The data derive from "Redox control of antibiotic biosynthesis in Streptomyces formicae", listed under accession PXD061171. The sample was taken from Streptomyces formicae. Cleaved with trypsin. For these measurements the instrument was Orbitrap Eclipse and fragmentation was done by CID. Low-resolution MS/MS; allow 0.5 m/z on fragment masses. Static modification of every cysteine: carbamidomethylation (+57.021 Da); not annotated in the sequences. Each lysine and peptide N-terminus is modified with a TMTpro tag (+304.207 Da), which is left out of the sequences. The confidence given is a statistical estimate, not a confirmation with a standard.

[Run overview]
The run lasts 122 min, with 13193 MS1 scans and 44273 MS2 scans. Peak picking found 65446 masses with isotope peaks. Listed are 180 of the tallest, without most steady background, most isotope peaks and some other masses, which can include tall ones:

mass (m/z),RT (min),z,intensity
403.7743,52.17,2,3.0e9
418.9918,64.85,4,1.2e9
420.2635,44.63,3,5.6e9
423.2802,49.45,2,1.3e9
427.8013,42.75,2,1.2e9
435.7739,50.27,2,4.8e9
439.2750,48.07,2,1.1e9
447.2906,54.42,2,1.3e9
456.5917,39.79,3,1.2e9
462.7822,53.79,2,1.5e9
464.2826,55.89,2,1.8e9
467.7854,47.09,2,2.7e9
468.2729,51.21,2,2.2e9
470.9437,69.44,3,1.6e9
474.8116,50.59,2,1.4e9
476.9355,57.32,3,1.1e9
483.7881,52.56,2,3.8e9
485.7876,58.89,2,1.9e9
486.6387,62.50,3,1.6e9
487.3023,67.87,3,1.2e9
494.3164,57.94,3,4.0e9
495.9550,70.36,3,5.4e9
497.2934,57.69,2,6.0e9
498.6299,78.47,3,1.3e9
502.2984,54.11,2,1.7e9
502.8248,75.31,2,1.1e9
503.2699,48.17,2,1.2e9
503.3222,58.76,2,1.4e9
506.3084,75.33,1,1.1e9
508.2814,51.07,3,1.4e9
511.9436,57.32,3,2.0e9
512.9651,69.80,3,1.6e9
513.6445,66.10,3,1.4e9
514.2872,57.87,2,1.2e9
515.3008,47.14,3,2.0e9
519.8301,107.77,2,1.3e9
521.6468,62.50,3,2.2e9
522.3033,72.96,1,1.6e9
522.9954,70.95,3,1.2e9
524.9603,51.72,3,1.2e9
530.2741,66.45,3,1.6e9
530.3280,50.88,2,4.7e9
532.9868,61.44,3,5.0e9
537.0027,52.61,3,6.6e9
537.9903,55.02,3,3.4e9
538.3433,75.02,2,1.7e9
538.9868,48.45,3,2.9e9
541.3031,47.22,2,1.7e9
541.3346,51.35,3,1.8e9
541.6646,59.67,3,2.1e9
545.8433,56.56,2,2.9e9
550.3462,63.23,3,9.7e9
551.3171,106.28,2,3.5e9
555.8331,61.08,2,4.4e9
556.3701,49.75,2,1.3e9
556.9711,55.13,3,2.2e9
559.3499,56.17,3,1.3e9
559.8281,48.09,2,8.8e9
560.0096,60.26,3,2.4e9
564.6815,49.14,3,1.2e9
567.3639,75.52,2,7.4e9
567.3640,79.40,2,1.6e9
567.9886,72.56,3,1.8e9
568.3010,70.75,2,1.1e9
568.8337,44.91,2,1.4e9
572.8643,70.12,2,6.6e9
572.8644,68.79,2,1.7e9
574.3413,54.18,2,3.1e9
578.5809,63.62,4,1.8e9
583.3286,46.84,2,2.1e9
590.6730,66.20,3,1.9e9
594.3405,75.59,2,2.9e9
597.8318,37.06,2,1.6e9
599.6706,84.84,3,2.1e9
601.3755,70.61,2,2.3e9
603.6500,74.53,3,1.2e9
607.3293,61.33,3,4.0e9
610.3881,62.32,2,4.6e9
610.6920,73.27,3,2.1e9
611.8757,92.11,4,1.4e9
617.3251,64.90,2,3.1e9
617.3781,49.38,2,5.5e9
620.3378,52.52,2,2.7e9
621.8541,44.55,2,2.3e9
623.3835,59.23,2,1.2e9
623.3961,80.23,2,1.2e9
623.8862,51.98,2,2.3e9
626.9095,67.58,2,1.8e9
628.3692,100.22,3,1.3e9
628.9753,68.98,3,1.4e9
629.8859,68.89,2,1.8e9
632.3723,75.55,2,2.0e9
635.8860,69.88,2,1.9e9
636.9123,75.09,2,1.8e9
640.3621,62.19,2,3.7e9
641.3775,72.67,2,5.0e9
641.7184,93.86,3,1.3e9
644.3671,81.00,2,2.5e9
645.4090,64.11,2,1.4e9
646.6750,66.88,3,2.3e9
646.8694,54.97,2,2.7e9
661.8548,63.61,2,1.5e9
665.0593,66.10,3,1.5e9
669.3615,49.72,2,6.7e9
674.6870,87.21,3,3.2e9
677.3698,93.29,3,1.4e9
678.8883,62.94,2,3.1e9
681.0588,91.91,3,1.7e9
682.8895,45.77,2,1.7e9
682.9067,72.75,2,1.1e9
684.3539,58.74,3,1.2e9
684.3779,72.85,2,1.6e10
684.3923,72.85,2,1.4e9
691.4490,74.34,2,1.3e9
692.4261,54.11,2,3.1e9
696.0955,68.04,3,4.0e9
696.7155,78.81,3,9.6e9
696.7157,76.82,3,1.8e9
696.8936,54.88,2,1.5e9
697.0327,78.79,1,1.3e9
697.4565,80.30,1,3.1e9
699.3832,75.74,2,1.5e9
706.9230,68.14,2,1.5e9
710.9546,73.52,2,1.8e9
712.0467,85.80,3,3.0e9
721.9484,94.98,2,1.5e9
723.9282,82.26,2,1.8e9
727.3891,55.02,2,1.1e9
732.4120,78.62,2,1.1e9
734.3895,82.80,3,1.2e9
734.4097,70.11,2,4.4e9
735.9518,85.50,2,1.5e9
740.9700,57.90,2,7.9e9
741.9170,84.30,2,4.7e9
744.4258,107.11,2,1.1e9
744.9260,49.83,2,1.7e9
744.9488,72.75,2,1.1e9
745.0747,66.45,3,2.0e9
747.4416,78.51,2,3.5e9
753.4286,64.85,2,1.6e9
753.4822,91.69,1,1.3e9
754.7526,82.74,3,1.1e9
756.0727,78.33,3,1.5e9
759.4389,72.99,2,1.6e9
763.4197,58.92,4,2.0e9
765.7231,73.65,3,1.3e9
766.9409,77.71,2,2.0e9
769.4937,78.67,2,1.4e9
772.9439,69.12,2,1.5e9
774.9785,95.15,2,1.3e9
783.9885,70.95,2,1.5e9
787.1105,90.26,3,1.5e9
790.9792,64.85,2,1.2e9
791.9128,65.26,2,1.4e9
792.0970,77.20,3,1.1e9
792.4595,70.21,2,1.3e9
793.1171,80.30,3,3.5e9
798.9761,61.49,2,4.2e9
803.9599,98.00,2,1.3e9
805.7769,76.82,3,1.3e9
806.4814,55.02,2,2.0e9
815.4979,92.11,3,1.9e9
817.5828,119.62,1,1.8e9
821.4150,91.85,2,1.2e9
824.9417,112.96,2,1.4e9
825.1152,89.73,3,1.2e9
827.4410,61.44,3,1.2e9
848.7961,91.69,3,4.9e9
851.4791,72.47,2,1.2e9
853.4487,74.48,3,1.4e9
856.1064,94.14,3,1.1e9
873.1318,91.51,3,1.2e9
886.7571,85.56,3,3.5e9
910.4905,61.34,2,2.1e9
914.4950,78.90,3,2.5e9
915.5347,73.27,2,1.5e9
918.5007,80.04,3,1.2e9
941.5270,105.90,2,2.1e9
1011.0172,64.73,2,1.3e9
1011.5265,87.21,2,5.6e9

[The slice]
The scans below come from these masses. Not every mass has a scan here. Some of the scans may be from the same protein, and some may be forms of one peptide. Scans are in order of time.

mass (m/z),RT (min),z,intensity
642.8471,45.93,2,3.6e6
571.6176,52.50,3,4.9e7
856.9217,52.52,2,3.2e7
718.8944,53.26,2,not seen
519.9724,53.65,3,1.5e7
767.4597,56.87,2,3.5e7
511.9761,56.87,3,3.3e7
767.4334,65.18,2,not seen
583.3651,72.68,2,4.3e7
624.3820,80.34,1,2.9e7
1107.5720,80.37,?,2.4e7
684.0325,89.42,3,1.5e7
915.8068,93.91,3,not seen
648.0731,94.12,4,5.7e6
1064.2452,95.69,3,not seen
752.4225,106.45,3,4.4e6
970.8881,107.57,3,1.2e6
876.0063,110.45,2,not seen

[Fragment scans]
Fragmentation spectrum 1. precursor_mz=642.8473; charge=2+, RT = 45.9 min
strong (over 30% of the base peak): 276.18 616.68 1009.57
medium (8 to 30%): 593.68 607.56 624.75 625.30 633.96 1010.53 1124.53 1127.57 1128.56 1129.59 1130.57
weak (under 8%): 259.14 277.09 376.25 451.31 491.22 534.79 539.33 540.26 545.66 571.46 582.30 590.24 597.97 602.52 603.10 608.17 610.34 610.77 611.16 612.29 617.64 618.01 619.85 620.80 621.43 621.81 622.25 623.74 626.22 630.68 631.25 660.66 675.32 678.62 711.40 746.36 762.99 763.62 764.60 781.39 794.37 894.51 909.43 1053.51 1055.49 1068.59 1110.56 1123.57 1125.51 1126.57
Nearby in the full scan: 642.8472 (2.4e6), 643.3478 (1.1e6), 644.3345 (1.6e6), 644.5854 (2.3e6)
Labelled peaks: 276.18 = y2; 376.25 = b1; 539.33 = b2; 540.26 = b2 iso1; 582.30 = a3; 610.34 = b3; 633.96 = parent-18^2; 675.32 = y7; 746.36 = y8; 781.39 = b6; 894.51 = b7; 909.43 = y9; 1009.57 = b8; 1010.53 = b8 iso1; 1110.56 = b9
Call: AYAGGGIDTR 99%
From: Lipoprotein (KY5_1924c, A0A291Q5Q7)

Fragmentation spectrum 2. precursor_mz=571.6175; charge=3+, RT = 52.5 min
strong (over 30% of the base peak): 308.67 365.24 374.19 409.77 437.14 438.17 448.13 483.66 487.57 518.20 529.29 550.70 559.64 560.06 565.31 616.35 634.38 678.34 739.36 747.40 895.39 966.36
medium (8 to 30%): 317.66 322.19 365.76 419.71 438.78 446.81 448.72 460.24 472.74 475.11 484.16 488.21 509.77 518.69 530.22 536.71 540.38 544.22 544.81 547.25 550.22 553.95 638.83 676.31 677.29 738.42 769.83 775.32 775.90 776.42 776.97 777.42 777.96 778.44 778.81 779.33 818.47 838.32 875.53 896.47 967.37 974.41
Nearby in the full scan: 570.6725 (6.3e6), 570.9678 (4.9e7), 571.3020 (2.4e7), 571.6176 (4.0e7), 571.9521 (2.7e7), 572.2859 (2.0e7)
Labelled peaks: 322.19 = y2; 419.71 = y6^2; 437.14 = y3; 438.17 = b6^2; 448.13 = y7^2; 483.66 = y8^2; 518.20 = b7^2; 529.29 = b2-18; 530.22 = b2-18 iso1; 540.38 = y9^2; 547.25 = b2 or y4-18; 565.31 = y4; 616.35 = b3-18; 634.38 = b3; 638.83 = b9^2 or y11-18^2; 678.34 = y5; 747.40 = b4; 769.83 = b11^2; 818.47 = b5; 838.32 = y6; 875.53 = b6; 895.39 = y7; 896.47 = y7 iso1; 966.36 = y8; 967.37 = y8 iso1
Call: NQSLAGCLQDM(ox)R 99%
From: Lipoprotein (KY5_1924c, A0A291Q5Q7)

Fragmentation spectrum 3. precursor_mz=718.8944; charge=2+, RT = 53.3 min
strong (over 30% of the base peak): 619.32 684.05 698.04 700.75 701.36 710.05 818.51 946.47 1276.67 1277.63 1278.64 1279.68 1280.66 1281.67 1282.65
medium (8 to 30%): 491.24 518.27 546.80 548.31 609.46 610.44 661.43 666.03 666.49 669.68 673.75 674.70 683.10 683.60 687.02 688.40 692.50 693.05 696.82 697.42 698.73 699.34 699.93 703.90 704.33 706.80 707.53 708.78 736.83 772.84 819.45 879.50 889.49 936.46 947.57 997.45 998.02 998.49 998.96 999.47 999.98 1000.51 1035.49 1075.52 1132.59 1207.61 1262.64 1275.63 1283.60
Labelled peaks: 491.24 = b2; 548.31 = b3; 619.32 = b4; 688.40 = a5; 704.33 = y7-17; 710.05 = parent-18^2; 818.51 = y8; 819.45 = y8 iso1; 879.50 = b6; 889.49 = y9; 936.46 = b7; 946.47 = y10; 947.57 = y10 iso1; 1035.49 = b8; 1075.52 = y11; 1262.64 = b11
Call: GEGAPYGVGAVR 99%
From: Uncharacterized protein (KY5_5897c, A0A291QHJ9)

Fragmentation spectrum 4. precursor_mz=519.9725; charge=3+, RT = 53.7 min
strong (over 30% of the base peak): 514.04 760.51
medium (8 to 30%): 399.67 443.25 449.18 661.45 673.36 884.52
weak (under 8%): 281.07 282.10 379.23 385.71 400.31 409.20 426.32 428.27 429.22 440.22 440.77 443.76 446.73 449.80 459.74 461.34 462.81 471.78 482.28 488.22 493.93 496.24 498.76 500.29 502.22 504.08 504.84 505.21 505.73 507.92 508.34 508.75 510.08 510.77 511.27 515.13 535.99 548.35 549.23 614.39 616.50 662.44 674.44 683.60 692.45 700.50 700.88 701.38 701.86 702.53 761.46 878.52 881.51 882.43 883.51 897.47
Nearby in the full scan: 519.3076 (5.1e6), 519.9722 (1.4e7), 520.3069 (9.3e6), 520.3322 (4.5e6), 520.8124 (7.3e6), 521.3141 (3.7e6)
Labelled peaks: 399.67 = y12^3 or b5^2; 443.25 = b6^2 or b2-18; 449.18 = y9^2; 461.34 = b2; 514.04 = parent-18^3; 548.35 = b3; 616.50 = y6; 661.45 = b4; 662.44 = b4 iso1; 673.36 = y7; 674.44 = y7 iso1; 760.51 = y8; 761.46 = y8 iso1; 897.47 = y9
Call: GVSLHSGGATVLR 99%
From: Malonyl CoA-acyl carrier protein transacylase (KY5_7338, A0A291QLG2)

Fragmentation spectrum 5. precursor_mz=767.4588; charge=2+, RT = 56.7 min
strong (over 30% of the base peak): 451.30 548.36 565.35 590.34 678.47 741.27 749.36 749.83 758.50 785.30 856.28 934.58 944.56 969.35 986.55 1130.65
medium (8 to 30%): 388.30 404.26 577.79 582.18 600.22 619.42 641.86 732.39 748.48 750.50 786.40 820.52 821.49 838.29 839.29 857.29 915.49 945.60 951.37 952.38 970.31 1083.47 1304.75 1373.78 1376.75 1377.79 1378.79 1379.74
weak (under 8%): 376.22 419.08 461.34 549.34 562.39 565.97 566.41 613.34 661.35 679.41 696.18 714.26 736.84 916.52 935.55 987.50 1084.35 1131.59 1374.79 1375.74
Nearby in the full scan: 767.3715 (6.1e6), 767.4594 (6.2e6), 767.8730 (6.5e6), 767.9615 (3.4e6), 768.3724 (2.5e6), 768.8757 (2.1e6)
Labelled peaks: 376.22 = a1; 404.26 = b1; 451.30 = y1; 461.34 = b2; 548.36 = y2; 549.34 = y2 iso1; 562.39 = a3; 565.97 = y8^2; 590.34 = b3; 619.42 = y3; 748.48 = y4; 758.50 = parent-18^2; 915.49 = b6; 916.52 = b6 iso1; 944.56 = y6; 945.60 = y6 iso1; 986.55 = b7; 987.50 = b7 iso1; 1083.47 = b8; 1084.35 = b8 iso1; 1130.65 = y8; 1131.59 = y8 iso1
Call: VGEPVEAPK 99%
From: 1-acyl-sn-glycerol-3-phosphate acyltransferase (KY5_0900, A0A291Q331)

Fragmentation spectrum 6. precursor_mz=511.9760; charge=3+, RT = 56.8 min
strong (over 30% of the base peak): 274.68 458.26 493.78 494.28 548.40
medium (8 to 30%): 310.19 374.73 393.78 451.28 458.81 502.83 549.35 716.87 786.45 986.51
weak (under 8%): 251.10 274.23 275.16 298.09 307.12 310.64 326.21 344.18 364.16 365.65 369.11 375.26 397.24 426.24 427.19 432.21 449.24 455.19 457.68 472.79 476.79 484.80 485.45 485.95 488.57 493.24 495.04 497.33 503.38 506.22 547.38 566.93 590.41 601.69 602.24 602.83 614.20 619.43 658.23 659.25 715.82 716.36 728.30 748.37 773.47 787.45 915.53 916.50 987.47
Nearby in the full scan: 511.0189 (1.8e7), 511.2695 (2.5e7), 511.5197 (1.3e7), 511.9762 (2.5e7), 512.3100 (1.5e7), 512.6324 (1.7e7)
The same neutral mass as scan 5, in a different charge state and at about the same time. Shared peaks include that scan's b3, b6, b7, y1, y2, y3 and y4.
Labelled peaks: 274.68 = y2^2; 310.19 = y3^2; 344.18 = b4^2; 374.73 = y4^2; 393.78 = b5^2; 451.28 = y1; 458.26 = b6^2; 493.78 = b7^2; 548.40 = y2; 549.35 = y2 iso1; 590.41 = b3; 619.43 = y3; 748.37 = y4; 786.45 = b5; 787.45 = b5 iso1; 915.53 = b6; 916.50 = b6 iso1; 986.51 = b7; 987.47 = b7 iso1
Call: VGEPVEAPK 99%
From: 1-acyl-sn-glycerol-3-phosphate acyltransferase (KY5_0900, A0A291Q331)

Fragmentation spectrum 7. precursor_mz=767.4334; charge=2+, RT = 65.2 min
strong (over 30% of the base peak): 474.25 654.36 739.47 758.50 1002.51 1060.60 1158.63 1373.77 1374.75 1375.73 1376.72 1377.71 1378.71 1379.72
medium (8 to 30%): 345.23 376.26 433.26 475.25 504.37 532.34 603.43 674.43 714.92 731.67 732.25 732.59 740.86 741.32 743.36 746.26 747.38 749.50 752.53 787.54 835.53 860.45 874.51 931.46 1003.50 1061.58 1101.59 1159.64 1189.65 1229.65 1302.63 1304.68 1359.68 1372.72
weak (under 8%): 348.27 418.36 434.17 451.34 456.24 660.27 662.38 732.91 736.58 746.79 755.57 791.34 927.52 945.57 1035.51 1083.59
Labelled peaks: 345.23 = y3; 348.27 = a1; 376.26 = b1; 433.26 = b2; 456.24 = y4-18; 474.25 = y4; 475.25 = y4 iso1; 504.37 = a3; 532.34 = b3; 603.43 = b4; 660.27 = y6; 674.43 = b5; 747.38 = y7; 758.50 = parent-18^2; 787.54 = b6; 860.45 = y8; 874.51 = b7; 927.52 = b8-18; 931.46 = y9; 945.57 = b8; 1002.51 = y10; 1003.50 = y10 iso1; 1060.60 = b9; 1061.58 = b9 iso1; 1083.59 = y11-18; 1101.59 = y11; 1158.63 = y12; 1159.64 = y12 iso1; 1189.65 = b10; 1359.68 = b12
Call: AGVAALSADEGLR 99%
From: Malonyl CoA-acyl carrier protein transacylase (KY5_7338, A0A291QLG2)

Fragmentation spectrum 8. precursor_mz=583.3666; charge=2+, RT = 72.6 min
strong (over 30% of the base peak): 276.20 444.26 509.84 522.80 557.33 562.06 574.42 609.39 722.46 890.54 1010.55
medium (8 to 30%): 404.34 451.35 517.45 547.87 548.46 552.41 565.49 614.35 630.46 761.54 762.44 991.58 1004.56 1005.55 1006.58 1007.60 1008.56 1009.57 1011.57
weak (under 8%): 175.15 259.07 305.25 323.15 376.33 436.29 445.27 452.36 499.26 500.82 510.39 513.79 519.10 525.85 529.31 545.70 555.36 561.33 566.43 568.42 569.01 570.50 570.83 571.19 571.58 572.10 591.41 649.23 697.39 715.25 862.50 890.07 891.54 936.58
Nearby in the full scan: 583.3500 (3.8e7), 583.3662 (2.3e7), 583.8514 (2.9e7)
Labelled peaks: 175.15 = y1; 276.20 = y2; 376.33 = a1; 404.34 = b1; 517.45 = b2; 552.41 = y4; 574.42 = parent-18^2; 614.35 = b3; 762.44 = y6; 890.54 = b5; 891.54 = b5 iso1; 991.58 = b6
Call: VLPYLTR 95%
From: Dynamin family protein (J4032_30560, A0ABY3WXF1)

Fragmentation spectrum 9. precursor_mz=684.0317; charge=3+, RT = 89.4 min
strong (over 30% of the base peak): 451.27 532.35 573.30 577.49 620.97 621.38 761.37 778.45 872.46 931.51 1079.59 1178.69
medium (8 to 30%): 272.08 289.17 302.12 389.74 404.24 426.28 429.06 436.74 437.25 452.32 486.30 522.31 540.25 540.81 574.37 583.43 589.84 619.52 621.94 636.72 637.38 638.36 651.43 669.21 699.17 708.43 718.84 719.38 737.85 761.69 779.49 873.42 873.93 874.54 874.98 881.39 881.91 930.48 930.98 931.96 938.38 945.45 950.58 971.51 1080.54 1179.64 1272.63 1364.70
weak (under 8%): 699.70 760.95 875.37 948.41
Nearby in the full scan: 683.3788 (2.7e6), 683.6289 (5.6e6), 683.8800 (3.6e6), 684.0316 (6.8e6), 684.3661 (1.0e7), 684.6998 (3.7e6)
Labelled peaks: 289.17 = y2; 404.24 = b1; 426.28 = y3; 436.74 = y6^2; 486.30 = y7^2; 532.35 = b2; 540.25 = b7^2; 573.30 = y4; 574.37 = y4 iso1; 589.84 = b8^2; 636.72 = y10^2; 651.43 = a3; 778.45 = b4; 779.49 = b4 iso1; 872.46 = y6; 873.42 = y6 iso1; 881.39 = b12^2; 938.38 = b13^2; 950.58 = b6; 971.51 = y7; 1079.59 = b7; 1080.54 = b7 iso1; 1178.69 = b8; 1179.64 = b8 iso1; 1272.63 = y10; 1364.70 = b9
Call: VQFVGDEVWIFHNR 99%
From: Secreted protein (KY5_0094c, A0A291Q0K8)

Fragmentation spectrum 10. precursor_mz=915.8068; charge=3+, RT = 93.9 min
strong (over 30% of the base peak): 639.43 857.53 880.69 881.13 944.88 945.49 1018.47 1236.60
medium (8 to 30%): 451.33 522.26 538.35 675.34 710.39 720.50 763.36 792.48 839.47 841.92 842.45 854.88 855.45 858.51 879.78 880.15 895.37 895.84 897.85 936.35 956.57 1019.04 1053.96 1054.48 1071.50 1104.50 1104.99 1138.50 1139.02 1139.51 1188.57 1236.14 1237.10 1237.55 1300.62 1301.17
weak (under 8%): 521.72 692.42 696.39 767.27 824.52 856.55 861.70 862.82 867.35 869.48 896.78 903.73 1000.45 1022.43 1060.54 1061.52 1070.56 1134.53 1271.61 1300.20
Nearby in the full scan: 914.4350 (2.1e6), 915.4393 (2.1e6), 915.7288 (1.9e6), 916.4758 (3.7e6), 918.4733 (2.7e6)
Labelled peaks: 451.33 = y1; 538.35 = y2; 639.43 = y3; 692.42 = y4-18; 710.39 = y4; 839.47 = y5-18; 857.53 = y5; 858.51 = y5 iso1; 869.48 = b6; 895.37 = b14^2; 944.88 = b15^2; 956.57 = y6; 1000.45 = b7; 1018.47 = b16^2; 1053.96 = b17^2; 1071.50 = b8; 1104.50 = b18^2; 1139.02 = b19-18^2; 1271.61 = b10
Call: AFTTGSMAAEDFQQVFATSK 99%
From: SseB protein N-terminal domain-containing protein (KY5_4146, A0A291QCG0)

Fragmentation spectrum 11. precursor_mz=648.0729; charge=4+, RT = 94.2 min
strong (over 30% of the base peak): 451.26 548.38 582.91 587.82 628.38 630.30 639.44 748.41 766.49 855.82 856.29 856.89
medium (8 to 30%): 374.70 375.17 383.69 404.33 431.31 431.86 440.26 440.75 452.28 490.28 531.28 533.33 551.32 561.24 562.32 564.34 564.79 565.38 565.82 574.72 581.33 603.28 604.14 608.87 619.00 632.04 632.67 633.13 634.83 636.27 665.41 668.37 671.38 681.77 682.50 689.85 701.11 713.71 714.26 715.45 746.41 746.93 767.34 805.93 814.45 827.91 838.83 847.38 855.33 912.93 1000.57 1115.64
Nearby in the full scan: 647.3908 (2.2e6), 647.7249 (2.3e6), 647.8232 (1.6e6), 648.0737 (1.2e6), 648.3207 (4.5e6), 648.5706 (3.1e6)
Labelled peaks: none made
Call: none found

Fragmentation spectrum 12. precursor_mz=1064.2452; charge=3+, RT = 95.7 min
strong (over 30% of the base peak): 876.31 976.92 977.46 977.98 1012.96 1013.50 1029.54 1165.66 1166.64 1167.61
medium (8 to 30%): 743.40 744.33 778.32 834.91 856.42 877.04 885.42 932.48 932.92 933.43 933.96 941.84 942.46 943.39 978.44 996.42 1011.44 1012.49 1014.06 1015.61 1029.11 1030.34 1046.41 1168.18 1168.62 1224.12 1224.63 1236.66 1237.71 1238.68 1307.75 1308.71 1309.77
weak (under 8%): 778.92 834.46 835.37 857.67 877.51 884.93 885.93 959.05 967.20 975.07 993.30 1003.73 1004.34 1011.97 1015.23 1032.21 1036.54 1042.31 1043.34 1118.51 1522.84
Labelled peaks: 743.40 = y7; 834.46 = b13^2; 856.42 = y8; 885.42 = b14^2; 941.84 = b15^2; 977.46 = b16^2; 996.42 = y19^2; 1003.73 = b17-18^2; 1012.96 = b17^2; 1165.66 = y11; 1224.12 = b21^2; 1236.66 = y12; 1307.75 = y13
Call: AGDQVGLDHVEELTLAAPLVLPEDGAVR as its M+2 isotope 70%; alternatively AGDQ(deam)VGLDHVEELTLAAPLVLPEDGAVR as its M+1 isotope 20%
From: Malonyl CoA-acyl carrier protein transacylase (KY5_7338, A0A291QLG2)

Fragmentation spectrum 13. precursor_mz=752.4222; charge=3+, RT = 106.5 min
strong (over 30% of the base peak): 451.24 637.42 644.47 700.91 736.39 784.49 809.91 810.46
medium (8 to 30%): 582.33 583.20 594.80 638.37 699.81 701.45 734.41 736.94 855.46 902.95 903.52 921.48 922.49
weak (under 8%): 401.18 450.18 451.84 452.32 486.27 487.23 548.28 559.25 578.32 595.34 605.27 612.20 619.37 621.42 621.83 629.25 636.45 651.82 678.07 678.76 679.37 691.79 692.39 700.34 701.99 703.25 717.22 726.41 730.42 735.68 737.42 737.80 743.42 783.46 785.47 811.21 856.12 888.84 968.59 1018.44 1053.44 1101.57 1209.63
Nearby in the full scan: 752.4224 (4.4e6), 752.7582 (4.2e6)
Labelled peaks: 451.24 = y1; 548.28 = b3; 594.80 = b9^2; 637.42 = y2; 638.37 = y2 iso1; 644.47 = b10^2; 700.91 = b11^2; 736.39 = b12^2; 784.49 = y3; 785.47 = y3 iso1; 809.91 = b13^2; 855.46 = y4; 902.95 = b14^2; 968.59 = y5
Call: AATPEDLDAVLAFWK 90%
From: N-acetyltransferase domain-containing protein (KY5_0392, A0A291Q102)

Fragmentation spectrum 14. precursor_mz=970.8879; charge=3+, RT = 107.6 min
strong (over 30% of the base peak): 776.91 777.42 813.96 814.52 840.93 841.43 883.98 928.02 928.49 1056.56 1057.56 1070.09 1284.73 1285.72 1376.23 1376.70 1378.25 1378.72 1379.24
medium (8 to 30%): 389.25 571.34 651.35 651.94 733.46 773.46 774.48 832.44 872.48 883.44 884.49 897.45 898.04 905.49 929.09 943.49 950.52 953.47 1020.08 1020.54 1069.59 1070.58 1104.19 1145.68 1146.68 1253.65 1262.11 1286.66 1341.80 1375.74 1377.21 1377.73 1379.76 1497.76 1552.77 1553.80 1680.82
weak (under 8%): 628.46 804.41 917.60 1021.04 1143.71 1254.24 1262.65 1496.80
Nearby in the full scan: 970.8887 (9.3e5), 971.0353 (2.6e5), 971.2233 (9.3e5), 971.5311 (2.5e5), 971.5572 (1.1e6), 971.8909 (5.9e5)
Labelled peaks: 389.25 = y3; 651.35 = b9^2; 773.46 = y7; 774.48 = y7 iso1; 804.41 = b5; 813.96 = b12^2; 872.48 = y8; 883.98 = y16^2; 917.60 = b6; 928.49 = b14^2; 943.49 = y9; 1020.54 = b16^2; 1056.56 = y10; 1057.56 = y10 iso1; 1070.09 = b17^2; 1145.68 = b8; 1146.68 = b8 iso1; 1262.11 = b21^2; 1284.73 = y12; 1285.72 = y12 iso1; 1496.80 = y14
Call: TGIEVLLDRLPDLDLAVPATDLTR 99%
From: Putative cytochrome P450 (KY5_3595, A0A291QAW5)

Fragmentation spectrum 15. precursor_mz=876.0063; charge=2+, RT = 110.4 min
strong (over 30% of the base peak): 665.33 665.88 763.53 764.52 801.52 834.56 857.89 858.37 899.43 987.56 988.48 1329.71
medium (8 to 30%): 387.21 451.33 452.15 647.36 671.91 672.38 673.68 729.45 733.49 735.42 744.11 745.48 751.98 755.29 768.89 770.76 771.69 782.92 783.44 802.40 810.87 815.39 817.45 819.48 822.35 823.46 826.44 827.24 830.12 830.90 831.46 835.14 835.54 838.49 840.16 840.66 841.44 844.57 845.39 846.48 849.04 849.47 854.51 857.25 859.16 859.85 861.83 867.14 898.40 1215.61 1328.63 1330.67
Labelled peaks: none made
Call: no peptide assigned

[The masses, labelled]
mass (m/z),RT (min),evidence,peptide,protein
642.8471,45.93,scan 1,AYAGGGIDTR,Lipoprotein (A0A291Q5Q7)
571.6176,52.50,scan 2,NQSLAGCLQDM(ox)R,Lipoprotein (A0A291Q5Q7)
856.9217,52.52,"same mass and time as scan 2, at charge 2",NQSLAGCLQDM(ox)R,Lipoprotein (A0A291Q5Q7)
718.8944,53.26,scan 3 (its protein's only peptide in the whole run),GEGAPYGVGAVR,Uncharacterized protein (A0A291QHJ9) (rests on one peptide)
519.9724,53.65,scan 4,GVSLHSGGATVLR,Malonyl CoA-acyl carrier protein transacylase (A0A291QLG2)
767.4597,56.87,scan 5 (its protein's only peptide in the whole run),VGEPVEAPK,1-acyl-sn-glycerol-3-phosphate acyltransferase (A0A291Q331) (rests on one peptide)
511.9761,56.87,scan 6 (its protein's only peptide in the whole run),VGEPVEAPK,1-acyl-sn-glycerol-3-phosphate acyltransferase (A0A291Q331) (rests on one peptide)
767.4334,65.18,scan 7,AGVAALSADEGLR,Malonyl CoA-acyl carrier protein transacylase (A0A291QLG2)
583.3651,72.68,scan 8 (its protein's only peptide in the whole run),VLPYLTR,Dynamin family protein (A0ABY3WXF1) (rests on one peptide)
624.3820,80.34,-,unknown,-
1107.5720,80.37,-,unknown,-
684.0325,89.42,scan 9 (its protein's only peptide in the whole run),VQFVGDEVWIFHNR,Secreted protein (A0A291Q0K8) (rests on one peptide)
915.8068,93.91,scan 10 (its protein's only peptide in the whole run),AFTTGSMAAEDFQQVFATSK,SseB protein N-terminal domain-containing protein (A0A291QCG0) (rests on one peptide)
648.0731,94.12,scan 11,unknown,-
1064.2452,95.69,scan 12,AGDQVGLDHVEELTLAAPLVLPEDGAVR as its M+2 isotope (uncertain),Malonyl CoA-acyl carrier protein transacylase (A0A291QLG2)
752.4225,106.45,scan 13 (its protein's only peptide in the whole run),AATPEDLDAVLAFWK,N-acetyltransferase domain-containing protein (A0A291Q102) (rests on one peptide)
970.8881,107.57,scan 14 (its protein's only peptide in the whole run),TGIEVLLDRLPDLDLAVPATDLTR,Putative cytochrome P450 (A0A291QAW5) (rests on one peptide)
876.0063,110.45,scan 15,unknown,-

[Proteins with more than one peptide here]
- Scans 1 and 2: 2 peptides of Lipoprotein (KY5_1924c, A0A291Q5Q7). These scans cover residues 120-131 and 284-293 of its 357 residues.
- Scans 4, 7 and 12: 3 peptides of Malonyl CoA-acyl carrier protein transacylase (KY5_7338, A0A291QLG2). These scans cover residues 995-1022, 1169-1181 and 1596-1608 of its 3776 residues.